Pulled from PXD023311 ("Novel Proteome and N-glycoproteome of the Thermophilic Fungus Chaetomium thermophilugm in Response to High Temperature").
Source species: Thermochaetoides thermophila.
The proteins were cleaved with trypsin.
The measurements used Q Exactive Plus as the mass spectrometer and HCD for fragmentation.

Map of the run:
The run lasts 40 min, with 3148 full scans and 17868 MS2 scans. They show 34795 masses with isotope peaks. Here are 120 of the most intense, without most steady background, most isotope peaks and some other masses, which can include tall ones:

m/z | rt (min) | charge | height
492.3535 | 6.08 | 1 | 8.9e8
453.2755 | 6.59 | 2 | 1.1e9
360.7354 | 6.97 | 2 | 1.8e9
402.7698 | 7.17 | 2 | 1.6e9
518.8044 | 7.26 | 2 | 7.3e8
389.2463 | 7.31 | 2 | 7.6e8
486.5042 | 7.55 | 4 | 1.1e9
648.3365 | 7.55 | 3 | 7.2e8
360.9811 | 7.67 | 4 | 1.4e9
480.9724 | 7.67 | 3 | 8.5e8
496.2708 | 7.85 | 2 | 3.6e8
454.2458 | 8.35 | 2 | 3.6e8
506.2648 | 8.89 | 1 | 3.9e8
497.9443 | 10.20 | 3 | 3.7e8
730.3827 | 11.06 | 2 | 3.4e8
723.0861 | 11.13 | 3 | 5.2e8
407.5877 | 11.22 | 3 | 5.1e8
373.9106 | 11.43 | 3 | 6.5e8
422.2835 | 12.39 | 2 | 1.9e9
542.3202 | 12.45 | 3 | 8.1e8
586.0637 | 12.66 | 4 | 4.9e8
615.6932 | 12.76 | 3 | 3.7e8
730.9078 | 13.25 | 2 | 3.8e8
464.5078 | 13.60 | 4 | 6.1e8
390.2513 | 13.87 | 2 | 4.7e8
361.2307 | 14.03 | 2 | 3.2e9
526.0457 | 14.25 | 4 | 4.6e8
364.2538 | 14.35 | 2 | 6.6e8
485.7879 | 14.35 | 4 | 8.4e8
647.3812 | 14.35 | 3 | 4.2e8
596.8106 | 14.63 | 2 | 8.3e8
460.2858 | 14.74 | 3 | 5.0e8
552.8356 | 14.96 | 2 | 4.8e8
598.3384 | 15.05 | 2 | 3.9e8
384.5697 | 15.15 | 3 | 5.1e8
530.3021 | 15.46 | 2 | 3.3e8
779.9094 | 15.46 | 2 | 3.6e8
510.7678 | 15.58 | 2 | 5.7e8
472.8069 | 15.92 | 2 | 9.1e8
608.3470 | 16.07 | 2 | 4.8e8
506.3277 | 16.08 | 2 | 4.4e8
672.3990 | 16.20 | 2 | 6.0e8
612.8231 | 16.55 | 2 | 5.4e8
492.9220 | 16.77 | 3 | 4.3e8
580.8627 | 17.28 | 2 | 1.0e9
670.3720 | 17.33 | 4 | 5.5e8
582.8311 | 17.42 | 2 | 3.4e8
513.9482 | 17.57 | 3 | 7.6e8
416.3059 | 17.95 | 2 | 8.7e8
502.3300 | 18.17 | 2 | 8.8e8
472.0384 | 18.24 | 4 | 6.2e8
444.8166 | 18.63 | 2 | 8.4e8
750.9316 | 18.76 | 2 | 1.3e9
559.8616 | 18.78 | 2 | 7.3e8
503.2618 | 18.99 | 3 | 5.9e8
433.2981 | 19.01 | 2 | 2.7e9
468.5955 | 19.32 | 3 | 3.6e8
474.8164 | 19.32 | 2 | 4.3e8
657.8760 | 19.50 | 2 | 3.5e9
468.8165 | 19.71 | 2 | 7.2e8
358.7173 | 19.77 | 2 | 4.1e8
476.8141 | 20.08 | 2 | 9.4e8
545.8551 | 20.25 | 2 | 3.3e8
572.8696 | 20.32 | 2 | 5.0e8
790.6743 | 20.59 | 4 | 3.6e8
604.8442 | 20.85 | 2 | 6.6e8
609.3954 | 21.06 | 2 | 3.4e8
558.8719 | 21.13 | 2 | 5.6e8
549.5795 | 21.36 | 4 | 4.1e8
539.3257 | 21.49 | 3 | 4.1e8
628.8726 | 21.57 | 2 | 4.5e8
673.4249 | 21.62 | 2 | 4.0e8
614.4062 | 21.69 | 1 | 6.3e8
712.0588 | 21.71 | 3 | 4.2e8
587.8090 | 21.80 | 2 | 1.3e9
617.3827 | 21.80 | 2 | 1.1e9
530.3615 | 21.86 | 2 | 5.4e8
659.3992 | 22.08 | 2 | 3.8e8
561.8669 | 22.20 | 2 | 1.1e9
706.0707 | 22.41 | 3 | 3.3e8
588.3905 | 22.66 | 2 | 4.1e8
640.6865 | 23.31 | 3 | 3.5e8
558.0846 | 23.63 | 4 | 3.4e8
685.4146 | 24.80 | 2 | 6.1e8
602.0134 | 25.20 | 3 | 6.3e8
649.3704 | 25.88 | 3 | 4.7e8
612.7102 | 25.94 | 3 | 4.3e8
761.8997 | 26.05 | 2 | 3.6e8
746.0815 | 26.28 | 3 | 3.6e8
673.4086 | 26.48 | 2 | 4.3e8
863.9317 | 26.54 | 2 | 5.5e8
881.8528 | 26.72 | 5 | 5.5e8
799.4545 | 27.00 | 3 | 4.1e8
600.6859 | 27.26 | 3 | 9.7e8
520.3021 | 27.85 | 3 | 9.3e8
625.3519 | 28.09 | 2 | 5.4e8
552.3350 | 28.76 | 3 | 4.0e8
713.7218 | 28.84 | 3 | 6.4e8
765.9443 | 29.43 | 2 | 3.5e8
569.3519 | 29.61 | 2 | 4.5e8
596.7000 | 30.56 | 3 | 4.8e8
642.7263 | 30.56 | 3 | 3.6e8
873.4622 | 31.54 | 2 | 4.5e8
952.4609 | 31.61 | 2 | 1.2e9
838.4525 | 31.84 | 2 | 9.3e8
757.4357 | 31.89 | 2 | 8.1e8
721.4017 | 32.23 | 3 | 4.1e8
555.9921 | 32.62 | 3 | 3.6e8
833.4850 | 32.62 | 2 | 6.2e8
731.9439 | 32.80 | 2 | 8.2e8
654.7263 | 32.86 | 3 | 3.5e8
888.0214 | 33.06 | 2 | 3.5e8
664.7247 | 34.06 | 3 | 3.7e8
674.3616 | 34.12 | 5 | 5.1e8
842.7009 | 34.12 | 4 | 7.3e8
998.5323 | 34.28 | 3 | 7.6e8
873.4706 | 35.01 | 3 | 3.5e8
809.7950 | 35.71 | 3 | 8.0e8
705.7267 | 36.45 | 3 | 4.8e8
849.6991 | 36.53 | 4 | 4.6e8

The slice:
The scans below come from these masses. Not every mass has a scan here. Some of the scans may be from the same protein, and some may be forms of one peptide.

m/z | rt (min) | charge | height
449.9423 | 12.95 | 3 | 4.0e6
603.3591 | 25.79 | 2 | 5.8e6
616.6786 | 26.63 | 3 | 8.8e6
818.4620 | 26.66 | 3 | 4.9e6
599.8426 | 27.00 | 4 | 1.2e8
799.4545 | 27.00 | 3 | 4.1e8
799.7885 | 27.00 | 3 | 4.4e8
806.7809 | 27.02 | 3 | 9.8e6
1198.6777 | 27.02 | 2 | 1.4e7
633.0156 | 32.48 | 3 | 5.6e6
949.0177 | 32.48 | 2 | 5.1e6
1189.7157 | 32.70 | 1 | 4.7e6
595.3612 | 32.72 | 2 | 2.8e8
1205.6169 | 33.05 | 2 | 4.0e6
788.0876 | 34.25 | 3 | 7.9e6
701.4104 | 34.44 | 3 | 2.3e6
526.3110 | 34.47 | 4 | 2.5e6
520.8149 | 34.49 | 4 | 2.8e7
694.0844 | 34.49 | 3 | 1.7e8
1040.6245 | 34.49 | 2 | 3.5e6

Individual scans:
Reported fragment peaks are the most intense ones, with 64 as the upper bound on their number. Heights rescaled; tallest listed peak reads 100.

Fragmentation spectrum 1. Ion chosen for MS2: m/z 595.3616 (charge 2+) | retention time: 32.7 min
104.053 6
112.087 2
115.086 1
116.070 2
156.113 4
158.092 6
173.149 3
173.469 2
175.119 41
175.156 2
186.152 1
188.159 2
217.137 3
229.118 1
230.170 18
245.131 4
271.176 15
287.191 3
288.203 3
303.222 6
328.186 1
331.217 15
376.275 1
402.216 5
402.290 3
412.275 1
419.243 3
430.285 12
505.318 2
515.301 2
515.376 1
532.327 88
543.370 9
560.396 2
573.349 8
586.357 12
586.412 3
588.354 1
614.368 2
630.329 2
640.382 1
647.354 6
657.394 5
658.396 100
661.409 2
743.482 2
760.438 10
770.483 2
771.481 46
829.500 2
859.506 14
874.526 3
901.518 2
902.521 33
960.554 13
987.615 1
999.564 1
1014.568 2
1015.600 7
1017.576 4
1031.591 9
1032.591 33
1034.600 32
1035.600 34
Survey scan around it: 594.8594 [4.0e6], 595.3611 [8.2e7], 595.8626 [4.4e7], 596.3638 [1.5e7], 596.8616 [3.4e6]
Ranking:
1. [TMT6plex]-TVLDLMLR	99%
From: ATP citrate synthase (CTHT_0015970, G0S248, Chaetomium thermophilum)
Explained peaks:
- b4, 658.396
- y4, 532.327
- b5, 771.481
- y1, 175.119
- b6, 902.521
- intact tag, 230.170
- y2-NH3, 271.176
- b1, 331.217
- y7, 859.506
- parent-H2O 2+, 586.357
- b2, 430.285
- y6, 760.438
- b3, 543.370
- b7, 1015.600
- immonium M, 104.053
- y5, 647.354
- y1-NH3, 158.092
- a1, 303.222
- y3-NH3, 402.216
- int LM, 245.131
- y2, 288.203
- a6, 874.526
- a2, 402.290
- y3, 419.243
- int LM-CO, 217.137
- y4-NH3, 515.301
- a5, 743.482
- y5-NH3, 630.329
- immonium R-NH3, 112.087
- b4-H2O, 640.382
- a7, 987.615
- int LD, 229.118
- int VLD, 328.186
- a3, 515.376
- b2-H2O, 412.275

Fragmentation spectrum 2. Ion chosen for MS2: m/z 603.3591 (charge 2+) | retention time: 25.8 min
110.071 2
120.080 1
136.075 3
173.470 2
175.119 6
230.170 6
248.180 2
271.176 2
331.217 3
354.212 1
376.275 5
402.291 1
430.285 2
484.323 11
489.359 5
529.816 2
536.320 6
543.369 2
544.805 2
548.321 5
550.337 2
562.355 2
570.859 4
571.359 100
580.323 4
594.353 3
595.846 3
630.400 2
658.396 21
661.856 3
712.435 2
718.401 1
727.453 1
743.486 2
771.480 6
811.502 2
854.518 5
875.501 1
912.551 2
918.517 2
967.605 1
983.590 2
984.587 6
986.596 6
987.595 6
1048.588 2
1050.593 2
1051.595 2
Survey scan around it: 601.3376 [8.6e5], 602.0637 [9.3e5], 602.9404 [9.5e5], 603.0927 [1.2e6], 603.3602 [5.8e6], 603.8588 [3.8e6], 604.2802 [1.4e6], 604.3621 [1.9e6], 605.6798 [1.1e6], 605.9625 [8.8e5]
Against scan 1, this peptide measures about 16.00 Da heavier. The peaks in common include that scan's b1, b2, b3, b4, b5 and y1. Shifted by that mass: that scan's b6 to 918.517, y4 to 548.321, y7 to 875.501.
Ranking:
1. [TMT6plex]-TVLDLM[Oxidation]LR	99%
From: ATP citrate synthase (CTHT_0015970, G0S248, Chaetomium thermophilum)
Explained peaks:
- parent-CH4SO 2+, 571.359
- b4, 658.396
- y4-CH4SO, 484.323
- intact tag, 230.170
- b5, 771.480
- y1, 175.119
- b6-CH4SO, 854.518
- y4, 548.321
- parent-H2O 2+, 594.353
- b1, 331.217
- y7-CH4SO, 811.502
- b2, 430.285
- b6, 918.517
- y2-NH3, 271.176
- b3, 543.369
- a5, 743.486
- y6-CH4SO, 712.435
- a4, 630.400
- a2, 402.291
- b7-CH4SO, 967.605
- y7, 875.501

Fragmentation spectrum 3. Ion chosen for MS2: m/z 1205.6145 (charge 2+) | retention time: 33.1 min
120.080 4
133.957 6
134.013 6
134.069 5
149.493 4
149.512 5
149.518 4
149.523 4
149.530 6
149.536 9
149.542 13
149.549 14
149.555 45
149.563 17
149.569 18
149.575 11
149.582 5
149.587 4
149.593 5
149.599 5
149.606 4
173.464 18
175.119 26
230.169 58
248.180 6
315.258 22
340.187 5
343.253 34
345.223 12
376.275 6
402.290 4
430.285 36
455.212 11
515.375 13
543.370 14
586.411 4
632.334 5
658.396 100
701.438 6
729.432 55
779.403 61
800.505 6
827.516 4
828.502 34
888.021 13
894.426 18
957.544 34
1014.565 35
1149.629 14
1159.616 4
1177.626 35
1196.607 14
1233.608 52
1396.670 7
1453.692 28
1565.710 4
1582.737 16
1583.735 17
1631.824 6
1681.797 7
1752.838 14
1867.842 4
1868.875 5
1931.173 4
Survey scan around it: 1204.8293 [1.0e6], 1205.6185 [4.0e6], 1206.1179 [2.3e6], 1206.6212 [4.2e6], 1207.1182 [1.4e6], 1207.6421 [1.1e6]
Ranking:
1. [TMT6plex]-LSIN[Deamidated]AVEGYPLEDFSAEAVR	99%
From: ATP synthase subunit delta, mitochondrial (CTHT_0024170, G0S5B0, Chaetomium thermophilum)
Explained peaks:
- b4, 658.396
- y7, 779.403
- intact tag, 230.169
- b5, 729.432
- y11, 1233.608
- b2, 430.285
- b9, 1177.626
- b8, 1014.565
- b6, 828.502
- b7, 957.544
- b1, 343.253
- y13, 1453.692
- y1, 175.119
- a1, 315.258
- y8, 894.426
- y14 M+1, 1583.735
- y14, 1582.737
- y16, 1752.838
- b3, 543.370
- parent-H2O 2+, 1196.607
- a9, 1149.629
- a3, 515.375
- y3, 345.223
- int PLED, 455.212
- y15, 1681.797
- y12, 1396.670
- a6, 800.505
- a5, 701.438
- b13, 1631.824
- y6, 632.334
- int PLE, 340.187
- y14-NH3, 1565.710
- b9-H2O, 1159.616
- immonium F, 120.080
- a2, 402.290

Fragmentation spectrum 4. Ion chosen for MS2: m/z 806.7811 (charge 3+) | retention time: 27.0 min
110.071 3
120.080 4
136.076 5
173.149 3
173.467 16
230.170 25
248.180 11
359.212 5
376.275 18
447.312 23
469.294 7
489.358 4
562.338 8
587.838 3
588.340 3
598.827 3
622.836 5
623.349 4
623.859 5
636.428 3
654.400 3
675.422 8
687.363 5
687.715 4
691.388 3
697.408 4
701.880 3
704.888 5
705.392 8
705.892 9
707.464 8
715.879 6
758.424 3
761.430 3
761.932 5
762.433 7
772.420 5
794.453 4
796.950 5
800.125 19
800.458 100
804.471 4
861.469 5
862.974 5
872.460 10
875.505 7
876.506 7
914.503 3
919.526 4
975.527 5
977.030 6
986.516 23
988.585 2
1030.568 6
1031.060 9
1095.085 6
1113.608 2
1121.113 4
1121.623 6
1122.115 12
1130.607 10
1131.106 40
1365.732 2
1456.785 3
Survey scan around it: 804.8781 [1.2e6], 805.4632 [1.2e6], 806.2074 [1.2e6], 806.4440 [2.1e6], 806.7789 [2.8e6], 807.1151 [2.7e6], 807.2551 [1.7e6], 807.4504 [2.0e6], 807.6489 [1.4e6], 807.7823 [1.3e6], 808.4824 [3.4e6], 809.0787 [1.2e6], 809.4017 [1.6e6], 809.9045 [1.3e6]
Ranking: none found

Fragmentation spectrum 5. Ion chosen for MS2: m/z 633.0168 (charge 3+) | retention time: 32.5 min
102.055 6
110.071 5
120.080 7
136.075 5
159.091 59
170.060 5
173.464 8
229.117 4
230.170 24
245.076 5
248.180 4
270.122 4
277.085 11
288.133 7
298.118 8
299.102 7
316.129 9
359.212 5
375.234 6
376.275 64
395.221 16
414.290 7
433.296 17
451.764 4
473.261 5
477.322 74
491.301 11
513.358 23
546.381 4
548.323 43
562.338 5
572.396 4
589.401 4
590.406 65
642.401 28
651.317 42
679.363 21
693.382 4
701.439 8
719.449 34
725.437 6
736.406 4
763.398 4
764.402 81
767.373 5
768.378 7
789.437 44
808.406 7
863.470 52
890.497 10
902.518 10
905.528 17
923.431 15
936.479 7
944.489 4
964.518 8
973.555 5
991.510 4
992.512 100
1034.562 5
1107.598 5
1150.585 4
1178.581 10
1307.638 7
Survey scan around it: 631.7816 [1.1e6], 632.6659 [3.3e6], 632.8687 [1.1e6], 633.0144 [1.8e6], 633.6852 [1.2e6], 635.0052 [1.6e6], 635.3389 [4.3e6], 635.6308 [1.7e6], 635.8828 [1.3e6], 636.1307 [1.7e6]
Ranking:
1. [TMT6plex]-EYELVEWELTK[TMT6plex]	99%
From: Phosphoglycerate mutase-like protein (CTHT_0018690, G0S2W2, Chaetomium thermophilum)
Explained peaks:
- b6, 992.512
- b4, 764.402
- y2, 477.322
- y3, 590.406
- y1, 376.275
- immonium W, 159.091
- b5, 863.470
- b3, 651.317
- y4, 719.449
- intact tag, 230.170
- y5, 905.528
- b7, 1178.581
- int EW, 316.129
- int EW-H2O, 298.118
- y4-H2O, 701.439
- a6, 964.518
- b8, 1307.638
- int EW-CO, 288.133
- immonium E, 102.055
- immonium Y, 136.075
- b1, 359.212
- y6, 1034.562
- a4, 736.406
- y3-H2O, 572.396
- int VE, 229.117

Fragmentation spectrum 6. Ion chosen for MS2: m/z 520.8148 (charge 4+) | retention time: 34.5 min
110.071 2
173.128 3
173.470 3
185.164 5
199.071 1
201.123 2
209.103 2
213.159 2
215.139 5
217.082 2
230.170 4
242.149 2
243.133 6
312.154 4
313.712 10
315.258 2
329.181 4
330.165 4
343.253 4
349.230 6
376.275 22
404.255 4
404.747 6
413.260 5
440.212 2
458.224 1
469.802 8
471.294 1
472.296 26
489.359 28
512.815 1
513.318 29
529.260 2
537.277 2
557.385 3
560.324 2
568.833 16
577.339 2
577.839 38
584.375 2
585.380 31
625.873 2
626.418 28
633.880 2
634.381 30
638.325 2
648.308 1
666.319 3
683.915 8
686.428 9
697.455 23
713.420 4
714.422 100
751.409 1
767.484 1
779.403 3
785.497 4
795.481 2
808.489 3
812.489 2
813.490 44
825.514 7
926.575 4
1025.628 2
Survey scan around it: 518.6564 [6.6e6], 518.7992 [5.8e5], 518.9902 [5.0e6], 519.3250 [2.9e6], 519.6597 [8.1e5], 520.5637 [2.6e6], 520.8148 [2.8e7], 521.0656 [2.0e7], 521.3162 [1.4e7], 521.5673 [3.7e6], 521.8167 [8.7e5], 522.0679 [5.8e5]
Ranking:
1. [TMT6plex]-IELEVLESLQAHLK[TMT6plex]	99%
From: ATP synthase subunit delta, mitochondrial (CTHT_0024170, G0S5B0, Chaetomium thermophilum)
Explained peaks:
- b4, 714.422
- b5, 813.490
- y8 2+, 577.839
- b3, 585.380
- y9 2+, 634.381
- y7 2+, 513.318
- y2, 489.359
- y3, 626.418
- b2, 472.296
- y4, 697.455
- y1, 376.275
- y8-H2O 2+, 568.833
- y3 2+, 313.712
- a4, 686.428
- y10 2+, 683.915
- y6 2+, 469.802
- y5, 825.514
- int EL, 243.133
- y4 2+, 349.230
- y5-NH3 2+, 404.747
- int EL-CO, 215.139
- y5 2+, 413.260
- int VL-CO, 185.164
- b1, 343.253
- a5, 785.497
- int LES-H2O, 312.154
- intact tag, 230.170
- int LES, 330.165
- int SLQ, 329.181
- b6, 926.575
- a3, 557.385
- y5-NH3, 808.489
- int SL-CO, 173.128
- immonium H, 110.071
- y9-NH3 2+, 625.873
- int LQ, 242.149
- int SL, 201.123
- b5-H2O, 795.481
- int AH, 209.103
- a1, 315.258
- int ES, 217.082
- int VL, 213.159
- y7, 1025.628
- int ES-H2O, 199.071
- int ESLQ, 458.224

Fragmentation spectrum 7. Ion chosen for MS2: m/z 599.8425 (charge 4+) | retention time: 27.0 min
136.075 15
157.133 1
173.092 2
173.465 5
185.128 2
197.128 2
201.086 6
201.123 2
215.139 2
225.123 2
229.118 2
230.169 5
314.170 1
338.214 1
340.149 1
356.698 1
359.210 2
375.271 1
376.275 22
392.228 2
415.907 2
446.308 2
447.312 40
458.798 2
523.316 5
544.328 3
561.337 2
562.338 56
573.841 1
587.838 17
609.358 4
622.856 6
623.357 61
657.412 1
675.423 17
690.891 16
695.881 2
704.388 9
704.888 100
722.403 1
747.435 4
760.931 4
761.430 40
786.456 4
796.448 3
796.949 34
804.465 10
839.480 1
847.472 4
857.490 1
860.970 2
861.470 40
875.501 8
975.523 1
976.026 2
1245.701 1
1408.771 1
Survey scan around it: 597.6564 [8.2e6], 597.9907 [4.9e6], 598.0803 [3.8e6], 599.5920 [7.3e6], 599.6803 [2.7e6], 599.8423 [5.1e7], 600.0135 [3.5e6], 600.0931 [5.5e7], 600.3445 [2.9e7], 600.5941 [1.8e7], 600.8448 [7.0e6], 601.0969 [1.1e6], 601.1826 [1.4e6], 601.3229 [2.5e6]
Ranking:
1. [TMT6plex]-ELSK[TMT6plex]EEAYIAELDAK[TMT6plex]	99%
From: ATP citrate synthase (CTHT_0015970, G0S248, Chaetomium thermophilum)
Explained peaks:
- b8 2+, 704.888
- b7 2+, 623.357
- y3, 562.338
- b9 2+, 761.430
- y2, 447.312
- b11 2+, 861.470
- b10 2+, 796.949
- y1, 376.275
- y4, 675.423
- b6 2+, 587.838
- immonium Y, 136.075
- y5, 804.465
- y6, 875.501
- int EA, 201.086
- b5 2+, 523.316
- intact tag, 230.169
- y5-H2O, 786.456
- y3-H2O, 544.328
- b4 2+, 458.798
- int LD, 229.118
- int IA, 185.128
- b8-H2O 2+, 695.881
- b13 2+ M+1, 976.026
- int EA-CO, 173.092
- int LS, 201.123
- b1, 359.210
- int IAE, 314.170
- y4 2+, 338.214
- y4-H2O, 657.412
- b13 2+, 975.523
- y6-H2O, 857.490
- b8, 1408.771
- int IA-CO, 157.133
- b7, 1245.701

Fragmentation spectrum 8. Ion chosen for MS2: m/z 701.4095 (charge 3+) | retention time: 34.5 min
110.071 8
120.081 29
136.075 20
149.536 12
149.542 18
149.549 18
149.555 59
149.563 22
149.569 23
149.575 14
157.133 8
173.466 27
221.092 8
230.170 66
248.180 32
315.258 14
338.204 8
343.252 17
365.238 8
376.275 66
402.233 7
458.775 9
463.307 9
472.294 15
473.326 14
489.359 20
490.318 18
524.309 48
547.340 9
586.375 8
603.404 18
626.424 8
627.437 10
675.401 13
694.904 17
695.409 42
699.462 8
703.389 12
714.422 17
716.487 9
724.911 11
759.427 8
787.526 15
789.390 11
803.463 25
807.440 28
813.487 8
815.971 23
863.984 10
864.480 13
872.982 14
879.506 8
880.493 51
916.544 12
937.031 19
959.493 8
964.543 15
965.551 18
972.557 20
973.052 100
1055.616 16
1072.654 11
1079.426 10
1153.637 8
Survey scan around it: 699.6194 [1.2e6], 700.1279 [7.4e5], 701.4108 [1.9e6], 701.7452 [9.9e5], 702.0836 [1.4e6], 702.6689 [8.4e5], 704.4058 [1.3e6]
Ranking: unassigned

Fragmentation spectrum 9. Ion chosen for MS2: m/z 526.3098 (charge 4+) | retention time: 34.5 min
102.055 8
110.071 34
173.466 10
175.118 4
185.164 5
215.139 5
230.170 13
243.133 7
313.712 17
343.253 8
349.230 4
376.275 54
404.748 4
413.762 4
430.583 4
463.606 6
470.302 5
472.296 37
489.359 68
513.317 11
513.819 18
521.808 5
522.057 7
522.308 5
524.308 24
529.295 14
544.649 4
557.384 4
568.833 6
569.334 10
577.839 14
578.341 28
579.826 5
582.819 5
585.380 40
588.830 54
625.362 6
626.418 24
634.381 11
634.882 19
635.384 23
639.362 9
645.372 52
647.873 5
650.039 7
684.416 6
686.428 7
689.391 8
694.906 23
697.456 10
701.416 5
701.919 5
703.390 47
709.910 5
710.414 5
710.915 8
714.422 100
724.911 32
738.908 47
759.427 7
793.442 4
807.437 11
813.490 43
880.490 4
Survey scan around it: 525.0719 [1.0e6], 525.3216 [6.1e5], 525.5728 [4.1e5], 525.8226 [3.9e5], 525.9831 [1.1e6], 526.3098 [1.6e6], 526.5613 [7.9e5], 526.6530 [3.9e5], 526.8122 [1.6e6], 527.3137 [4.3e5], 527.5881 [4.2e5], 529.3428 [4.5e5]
Against scan 6, the neutral mass is about 21.98 Da heavier. The peaks in common include scan 6's b5, y1, y2, y3, y3 2+, y4, y4 2+ and y7 2+. Shifted by that mass, divided by the ion's charge: that scan's y8 2+ to 588.830, y9 2+ to 645.372, y10 2+ to 694.906.
Ranking:
1. [TMT6plex]-IELEVLESLQAHLK[TMT6plex] + a sodium ion in place of a proton (+21.982 Da) (site open)	90%
From: ATP synthase subunit delta, mitochondrial (CTHT_0024170, G0S5B0, Chaetomium thermophilum)
Explained peaks:
- b4, 714.422
- y2, 489.359
- y1, 376.275
- y8 2+, 588.830
- y9 2+, 645.372
- b5, 813.490
- b3, 585.380
- b2, 472.296
- immonium H, 110.071
- y3, 626.418
- y10 2+, 694.906
- y3 2+, 313.712
- intact tag, 230.170
- y7 2+, 513.317
- b12 2+, 807.437
- y4, 697.456
- immonium E, 102.055
- b1, 343.253
- parent-NH3 4+, 522.057
- a4, 686.428
- y11 2+, 759.427
- int EL, 243.133
- y10 3+, 463.606
- y8-H2O 2+, 579.826
- parent-NH3 4+ M+1, 522.308
- int EL-CO, 215.139
- parent-H2O 4+, 521.808
- parent 3+, 701.416
- y13 2+, 880.490
- y5-NH3 2+, 404.748
- y4 2+, 349.230
- y9 3+, 430.583
- a3, 557.384

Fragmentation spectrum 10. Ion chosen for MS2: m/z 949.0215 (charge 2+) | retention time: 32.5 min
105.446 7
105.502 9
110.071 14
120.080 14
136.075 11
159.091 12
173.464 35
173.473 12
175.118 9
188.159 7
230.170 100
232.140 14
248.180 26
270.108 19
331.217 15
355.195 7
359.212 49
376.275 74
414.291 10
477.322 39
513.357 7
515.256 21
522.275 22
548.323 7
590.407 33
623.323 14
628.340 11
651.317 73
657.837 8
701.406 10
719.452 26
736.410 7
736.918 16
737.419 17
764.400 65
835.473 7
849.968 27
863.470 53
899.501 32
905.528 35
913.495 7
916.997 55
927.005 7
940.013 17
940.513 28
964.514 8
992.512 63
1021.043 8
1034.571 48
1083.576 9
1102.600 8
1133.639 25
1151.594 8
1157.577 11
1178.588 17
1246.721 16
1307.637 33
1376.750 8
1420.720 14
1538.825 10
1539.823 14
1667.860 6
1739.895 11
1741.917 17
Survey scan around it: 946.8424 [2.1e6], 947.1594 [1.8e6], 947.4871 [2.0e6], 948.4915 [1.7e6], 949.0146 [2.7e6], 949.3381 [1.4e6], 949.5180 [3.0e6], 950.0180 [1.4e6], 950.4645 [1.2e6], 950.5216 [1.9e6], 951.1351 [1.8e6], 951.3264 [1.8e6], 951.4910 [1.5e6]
The same neutral mass as scan 5, at another charge and at about the same time. Shared peaks include scan 5's b7, b8, y1, y2, y3, y4, y5 and y6.
Ranking:
1. [TMT6plex]-EYELVEWELTK[TMT6plex]	99%
From: Phosphoglycerate mutase-like protein (CTHT_0018690, G0S2W2, Chaetomium thermophilum)
Explained peaks:
- intact tag, 230.170
- y1, 376.275
- b3, 651.317
- b4, 764.400
- b6, 992.512
- b5, 863.470
- b1, 359.212
- y6, 1034.571
- y2, 477.322
- y5, 905.528
- b8, 1307.637
- y3, 590.407
- parent-NH3 2+, 940.513
- y4, 719.452
- y7, 1133.639
- b2, 522.275
- parent-H2O 2+, 940.013
- b7, 1178.588
- y8, 1246.721
- a1, 331.217
- b9, 1420.720
- y10 M+1, 1539.823
- a3, 623.323
- immonium W, 159.091
- immonium Y, 136.075
- y10, 1538.825
- a6, 964.514
- a4, 736.410
- a5, 835.473

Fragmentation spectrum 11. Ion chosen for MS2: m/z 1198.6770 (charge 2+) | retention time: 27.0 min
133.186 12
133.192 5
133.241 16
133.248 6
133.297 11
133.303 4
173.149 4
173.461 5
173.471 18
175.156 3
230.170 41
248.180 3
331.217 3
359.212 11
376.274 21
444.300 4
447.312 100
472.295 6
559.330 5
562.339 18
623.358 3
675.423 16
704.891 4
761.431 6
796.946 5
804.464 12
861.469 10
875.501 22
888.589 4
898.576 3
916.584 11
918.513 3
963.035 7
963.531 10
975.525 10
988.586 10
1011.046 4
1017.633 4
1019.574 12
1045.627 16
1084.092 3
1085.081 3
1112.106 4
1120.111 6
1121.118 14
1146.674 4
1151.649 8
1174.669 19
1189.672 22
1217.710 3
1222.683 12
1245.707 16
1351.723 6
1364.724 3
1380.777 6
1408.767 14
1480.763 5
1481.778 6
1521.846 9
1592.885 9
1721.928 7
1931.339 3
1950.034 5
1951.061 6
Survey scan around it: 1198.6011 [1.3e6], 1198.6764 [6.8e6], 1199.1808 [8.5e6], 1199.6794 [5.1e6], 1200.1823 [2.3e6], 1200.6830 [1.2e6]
The same neutral mass as scan 7, at another charge and at about the same time. Recurring here: that scan's b11 2+, b13 2+, y1, y2, y3, y4, y5 and y6.
Ranking:
1. [TMT6plex]-ELSK[TMT6plex]EEAYIAELDAK[TMT6plex]	99%
From: ATP citrate synthase (CTHT_0015970, G0S248, Chaetomium thermophilum)
Explained peaks:
- y2, 447.312
- intact tag, 230.170
- parent-H2O 2+, 1189.672
- y6, 875.501
- y1, 376.274
- b6, 1174.669
- y3, 562.339
- b7, 1245.707
- y4, 675.423
- b5, 1045.627
- b8, 1408.767
- y9, 1222.683
- y14 2+, 1019.574
- y5, 804.464
- b4, 916.584
- b1, 359.212
- y7, 988.586
- b13 2+, 975.525
- y13 2+ M+1, 963.531
- b11 2+, 861.469
- b10, 1592.885
- b9, 1521.846
- y8, 1151.649
- b11, 1721.928
- y13 2+, 963.035
- y10, 1351.723
- a8, 1380.777
- b9 2+, 761.431
- y11 M+1, 1481.778
- b2, 472.295
- y11, 1480.763
- b13, 1950.034
- b3, 559.330
- b10 2+, 796.946
- a2, 444.300
- a4, 888.589
- b8 2+, 704.891
- a6, 1146.674
- b14 2+, 1011.046
- a5, 1017.633
- a7, 1217.710
- b7 2+, 623.358
- a1, 331.217
- b4-H2O, 898.576

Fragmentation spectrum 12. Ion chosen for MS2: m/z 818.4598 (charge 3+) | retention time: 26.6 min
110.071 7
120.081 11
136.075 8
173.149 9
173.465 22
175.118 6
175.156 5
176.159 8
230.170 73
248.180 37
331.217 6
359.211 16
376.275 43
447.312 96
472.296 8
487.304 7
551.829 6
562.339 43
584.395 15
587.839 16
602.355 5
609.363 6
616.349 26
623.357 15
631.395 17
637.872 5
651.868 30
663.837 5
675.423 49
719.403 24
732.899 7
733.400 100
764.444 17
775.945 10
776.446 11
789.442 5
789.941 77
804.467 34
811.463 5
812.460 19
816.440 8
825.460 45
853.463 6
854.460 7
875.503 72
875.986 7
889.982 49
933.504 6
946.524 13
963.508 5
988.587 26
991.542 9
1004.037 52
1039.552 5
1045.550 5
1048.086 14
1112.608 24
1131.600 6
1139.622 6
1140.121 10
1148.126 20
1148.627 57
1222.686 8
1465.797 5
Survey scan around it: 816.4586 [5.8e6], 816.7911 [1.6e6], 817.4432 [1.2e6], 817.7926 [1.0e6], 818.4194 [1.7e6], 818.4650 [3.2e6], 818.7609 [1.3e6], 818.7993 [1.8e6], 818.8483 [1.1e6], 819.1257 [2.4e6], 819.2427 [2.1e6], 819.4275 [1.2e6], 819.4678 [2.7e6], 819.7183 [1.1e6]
Compared with scan 7, the neutral mass is about 57.02 Da heavier. Recurring here: that scan's b1, y1, y2, y3, y4, y5 and y6. Shifted by that mass, divided by the ion's charge: that scan's b5 2+ to 551.829, b6 2+ to 616.349, b7 2+ to 651.868, b8 to 1465.797, b8 2+ to 733.400.
Ranking:
1. [TMT6plex]-ELSK[TMT6plex]E[Carbamidomethyl]EAYIAELDAK[TMT6plex]	65%
2. [TMT6plex]-ELSK[TMT6plex]EE[Carbamidomethyl]AYIAELDAK[TMT6plex]	5%
The doubt is over which residue is modified.
From: ATP citrate synthase (CTHT_0015970, G0S248, Chaetomium thermophilum), if the peptide is right
Explained peaks (top candidate):
- b8 2+, 733.400
- y2, 447.312
- b9 2+, 789.941
- intact tag, 230.170
- y6, 875.503
- b13 2+, 1004.037
- y4, 675.423
- b11 2+, 889.982
- b10 2+, 825.460
- y1, 376.275
- y3, 562.339
- y5, 804.467
- b7 2+, 651.868
- y7, 988.587
- b6 2+, 616.349
- parent-H2O 3+, 812.460
- b1, 359.211
- y14 2+, 1048.086
- b12 2+, 946.524
- y13 2+, 991.542
- immonium Y, 136.075
- y9, 1222.686
- b2, 472.296
- b5 2+, 551.829
- a1, 331.217
- b14 2+, 1039.552
- b8, 1465.797

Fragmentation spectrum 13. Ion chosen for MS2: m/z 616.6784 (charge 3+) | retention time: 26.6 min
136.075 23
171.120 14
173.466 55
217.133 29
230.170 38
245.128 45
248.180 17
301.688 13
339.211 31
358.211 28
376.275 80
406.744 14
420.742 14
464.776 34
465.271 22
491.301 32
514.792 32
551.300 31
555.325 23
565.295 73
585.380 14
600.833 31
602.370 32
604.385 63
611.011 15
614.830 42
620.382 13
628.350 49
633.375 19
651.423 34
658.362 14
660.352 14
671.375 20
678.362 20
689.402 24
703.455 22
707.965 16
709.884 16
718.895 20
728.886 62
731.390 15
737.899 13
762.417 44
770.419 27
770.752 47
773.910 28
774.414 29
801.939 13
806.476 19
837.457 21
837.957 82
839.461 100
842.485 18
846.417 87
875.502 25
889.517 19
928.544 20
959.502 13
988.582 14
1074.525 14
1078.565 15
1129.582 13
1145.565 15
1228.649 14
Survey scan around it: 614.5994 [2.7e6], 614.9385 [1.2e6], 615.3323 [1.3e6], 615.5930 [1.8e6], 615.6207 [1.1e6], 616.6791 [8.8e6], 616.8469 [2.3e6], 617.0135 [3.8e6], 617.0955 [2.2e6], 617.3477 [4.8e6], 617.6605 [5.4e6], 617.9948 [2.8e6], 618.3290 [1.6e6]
Ranking:
1. [TMT6plex]-FPEGADIN[Deamidated]AVLDK[TMT6plex]	99%
From: ATP citrate synthase (CTHT_0015970, G0S248, Chaetomium thermophilum)
Explained peaks:
- b6, 846.417
- y1, 376.275
- y3, 604.385
- y10-NH3 2+, 614.830
- intact tag, 230.170
- y2, 491.301
- y4, 703.455
- y6, 889.517
- b5, 731.390
- b9, 1145.565
- b4, 660.352
- b8, 1074.525
- y10-NH3, 1228.649
- b7, 959.502

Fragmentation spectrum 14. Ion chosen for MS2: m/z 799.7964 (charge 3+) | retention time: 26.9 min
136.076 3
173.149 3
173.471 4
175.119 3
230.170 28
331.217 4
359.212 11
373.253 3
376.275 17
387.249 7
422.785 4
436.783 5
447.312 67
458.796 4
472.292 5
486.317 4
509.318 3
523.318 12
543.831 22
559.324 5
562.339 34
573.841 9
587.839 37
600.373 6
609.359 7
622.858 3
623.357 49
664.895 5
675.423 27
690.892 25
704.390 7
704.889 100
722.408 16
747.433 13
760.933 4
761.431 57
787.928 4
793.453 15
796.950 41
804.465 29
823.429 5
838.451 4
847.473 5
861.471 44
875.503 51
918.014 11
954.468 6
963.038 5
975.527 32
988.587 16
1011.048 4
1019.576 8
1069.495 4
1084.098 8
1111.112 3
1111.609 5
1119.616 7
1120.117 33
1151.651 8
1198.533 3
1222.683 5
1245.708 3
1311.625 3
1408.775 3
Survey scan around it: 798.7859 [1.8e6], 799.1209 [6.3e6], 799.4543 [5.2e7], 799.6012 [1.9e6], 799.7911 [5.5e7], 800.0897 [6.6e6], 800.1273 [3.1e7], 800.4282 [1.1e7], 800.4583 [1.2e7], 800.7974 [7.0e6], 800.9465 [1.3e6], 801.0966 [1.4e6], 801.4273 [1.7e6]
Ranking:
1. [TMT6plex]-ELSK[TMT6plex]EEAYIAELDAK[TMT6plex] isolated at M+1	90%
From: ATP citrate synthase (CTHT_0015970, G0S248, Chaetomium thermophilum)
Explained peaks:
- b8 2+, 704.889
- y2, 447.312
- b9 2+, 761.431
- y6, 875.503
- b7 2+, 623.357
- b11 2+, 861.471
- b10 2+, 796.950
- b6 2+, 587.839
- y3, 562.339
- b13 2+, 975.527
- y5, 804.465
- intact tag, 230.170
- y4, 675.423
- y1, 376.275
- y7, 988.587
- parent-H2O 3+, 793.453
- b5 2+, 523.318
- b1, 359.212
- b12 2+, 918.014
- y14 2+, 1019.576
- y8, 1151.651
- y13 2+, 963.038
- y9, 1222.683
- b3, 559.324
- b2, 472.292
- b14 2+, 1011.048
- b4 2+, 458.796
- a1, 331.217
- b8, 1408.775
- immonium Y, 136.076
- b7, 1245.708

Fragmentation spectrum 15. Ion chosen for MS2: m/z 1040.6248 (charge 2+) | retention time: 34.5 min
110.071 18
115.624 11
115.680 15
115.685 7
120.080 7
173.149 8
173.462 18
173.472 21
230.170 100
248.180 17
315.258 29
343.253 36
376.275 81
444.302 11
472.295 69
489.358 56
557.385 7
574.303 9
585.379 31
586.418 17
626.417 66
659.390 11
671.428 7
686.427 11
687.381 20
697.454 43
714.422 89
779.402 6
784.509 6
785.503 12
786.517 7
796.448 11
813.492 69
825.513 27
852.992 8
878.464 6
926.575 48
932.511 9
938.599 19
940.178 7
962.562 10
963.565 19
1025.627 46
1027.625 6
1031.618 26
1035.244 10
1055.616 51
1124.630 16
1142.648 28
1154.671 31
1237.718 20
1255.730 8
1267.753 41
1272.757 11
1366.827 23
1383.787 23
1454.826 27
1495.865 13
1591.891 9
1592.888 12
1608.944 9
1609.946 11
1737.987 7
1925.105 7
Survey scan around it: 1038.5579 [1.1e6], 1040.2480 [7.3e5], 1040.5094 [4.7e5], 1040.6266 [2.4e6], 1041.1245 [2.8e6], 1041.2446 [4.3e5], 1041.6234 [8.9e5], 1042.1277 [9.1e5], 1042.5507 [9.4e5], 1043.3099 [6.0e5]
The same neutral mass as scan 6, in a different charge state and at about the same time. Shared peaks include that scan's b5, b6, y1, y2, y3, y4, y5 and y7.
Ranking:
1. [TMT6plex]-IELEVLESLQAHLK[TMT6plex]	99%
From: ATP synthase subunit delta, mitochondrial (CTHT_0024170, G0S5B0, Chaetomium thermophilum)
Explained peaks:
- intact tag, 230.170
- b4, 714.422
- y1, 376.275
- b5, 813.492
- b2, 472.295
- y3, 626.417
- y2, 489.358
- b7, 1055.616
- b6, 926.575
- y7, 1025.627
- y4, 697.454
- y9, 1267.753
- b1, 343.253
- b3, 585.379
- y8, 1154.671
- a1, 315.258
- b8, 1142.648
- y5, 825.513
- b11, 1454.826
- parent-H2O 2+, 1031.618
- y10, 1366.827
- b10, 1383.787
- b9-H2O, 1237.718
- y6, 938.599
- immonium H, 110.071
- b8-H2O, 1124.630
- y11, 1495.865
- b12 M+1, 1592.888
- a4, 686.427
- y12 M+1, 1609.946
- b12 2+, 796.448
- a2, 444.302
- b12, 1591.891
- y12, 1608.944
- b9, 1255.730
- b13 2+, 852.992
- y13, 1737.987
- a3, 557.385
- a7, 1027.625

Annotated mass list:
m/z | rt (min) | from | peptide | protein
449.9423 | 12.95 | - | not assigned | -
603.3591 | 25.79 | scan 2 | [TMT6plex]-TVLDLM[Oxidation]LR | ATP citrate synthase (G0S248)
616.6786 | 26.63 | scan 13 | [TMT6plex]-FPEGADIN[Deamidated]AVLDK[TMT6plex] | ATP citrate synthase (G0S248)
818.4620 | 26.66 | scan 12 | [TMT6plex]-ELSK[TMT6plex]E[Carbamidomethyl]EAYIAELDAK[TMT6plex] (uncertain) | ATP citrate synthase (G0S248), if the peptide is right
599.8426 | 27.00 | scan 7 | [TMT6plex]-ELSK[TMT6plex]EEAYIAELDAK[TMT6plex] | ATP citrate synthase (G0S248)
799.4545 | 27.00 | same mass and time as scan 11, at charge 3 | [TMT6plex]-ELSK[TMT6plex]EEAYIAELDAK[TMT6plex] | ATP citrate synthase (G0S248)
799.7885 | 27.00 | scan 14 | [TMT6plex]-ELSK[TMT6plex]EEAYIAELDAK[TMT6plex] isolated at M+1 | ATP citrate synthase (G0S248)
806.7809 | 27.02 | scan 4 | not assigned | -
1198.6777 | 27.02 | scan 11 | [TMT6plex]-ELSK[TMT6plex]EEAYIAELDAK[TMT6plex] | ATP citrate synthase (G0S248)
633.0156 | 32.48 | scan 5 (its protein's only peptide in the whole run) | [TMT6plex]-EYELVEWELTK[TMT6plex] | Phosphoglycerate mutase-like protein (G0S2W2) (rests on one peptide)
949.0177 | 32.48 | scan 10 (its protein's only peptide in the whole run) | [TMT6plex]-EYELVEWELTK[TMT6plex] | Phosphoglycerate mutase-like protein (G0S2W2) (rests on one peptide)
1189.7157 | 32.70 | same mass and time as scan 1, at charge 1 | [TMT6plex]-TVLDLMLR | ATP citrate synthase (G0S248)
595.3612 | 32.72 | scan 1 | [TMT6plex]-TVLDLMLR | ATP citrate synthase (G0S248)
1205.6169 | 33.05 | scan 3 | [TMT6plex]-LSIN[Deamidated]AVEGYPLEDFSAEAVR | ATP synthase subunit delta, mitochondrial (G0S5B0)
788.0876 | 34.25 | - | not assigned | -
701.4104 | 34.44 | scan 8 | not assigned | -
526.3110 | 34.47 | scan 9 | [TMT6plex]-IELEVLESLQAHLK[TMT6plex], carrying a sodium ion in place of a proton (+21.982 Da) at an undetermined site | ATP synthase subunit delta, mitochondrial (G0S5B0)
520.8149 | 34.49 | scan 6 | [TMT6plex]-IELEVLESLQAHLK[TMT6plex] | ATP synthase subunit delta, mitochondrial (G0S5B0)
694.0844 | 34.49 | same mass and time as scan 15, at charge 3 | [TMT6plex]-IELEVLESLQAHLK[TMT6plex] | ATP synthase subunit delta, mitochondrial (G0S5B0)
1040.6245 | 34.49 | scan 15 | [TMT6plex]-IELEVLESLQAHLK[TMT6plex] | ATP synthase subunit delta, mitochondrial (G0S5B0)

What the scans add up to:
- Scans 1, 2, 7, 11, 13 and 14: 3 peptides of ATP citrate synthase (CTHT_0015970, G0S248, Chaetomium thermophilum). These scans cover residues 47-59, 299-313 and 376-383 of its 489 residues. Scan 12 may belong here too.
- Scans 3, 6, 9 and 15: 2 peptides of ATP synthase subunit delta, mitochondrial (CTHT_0024170, G0S5B0, Chaetomium thermophilum). These scans cover residues 109-128 and 152-165 of its 165 residues.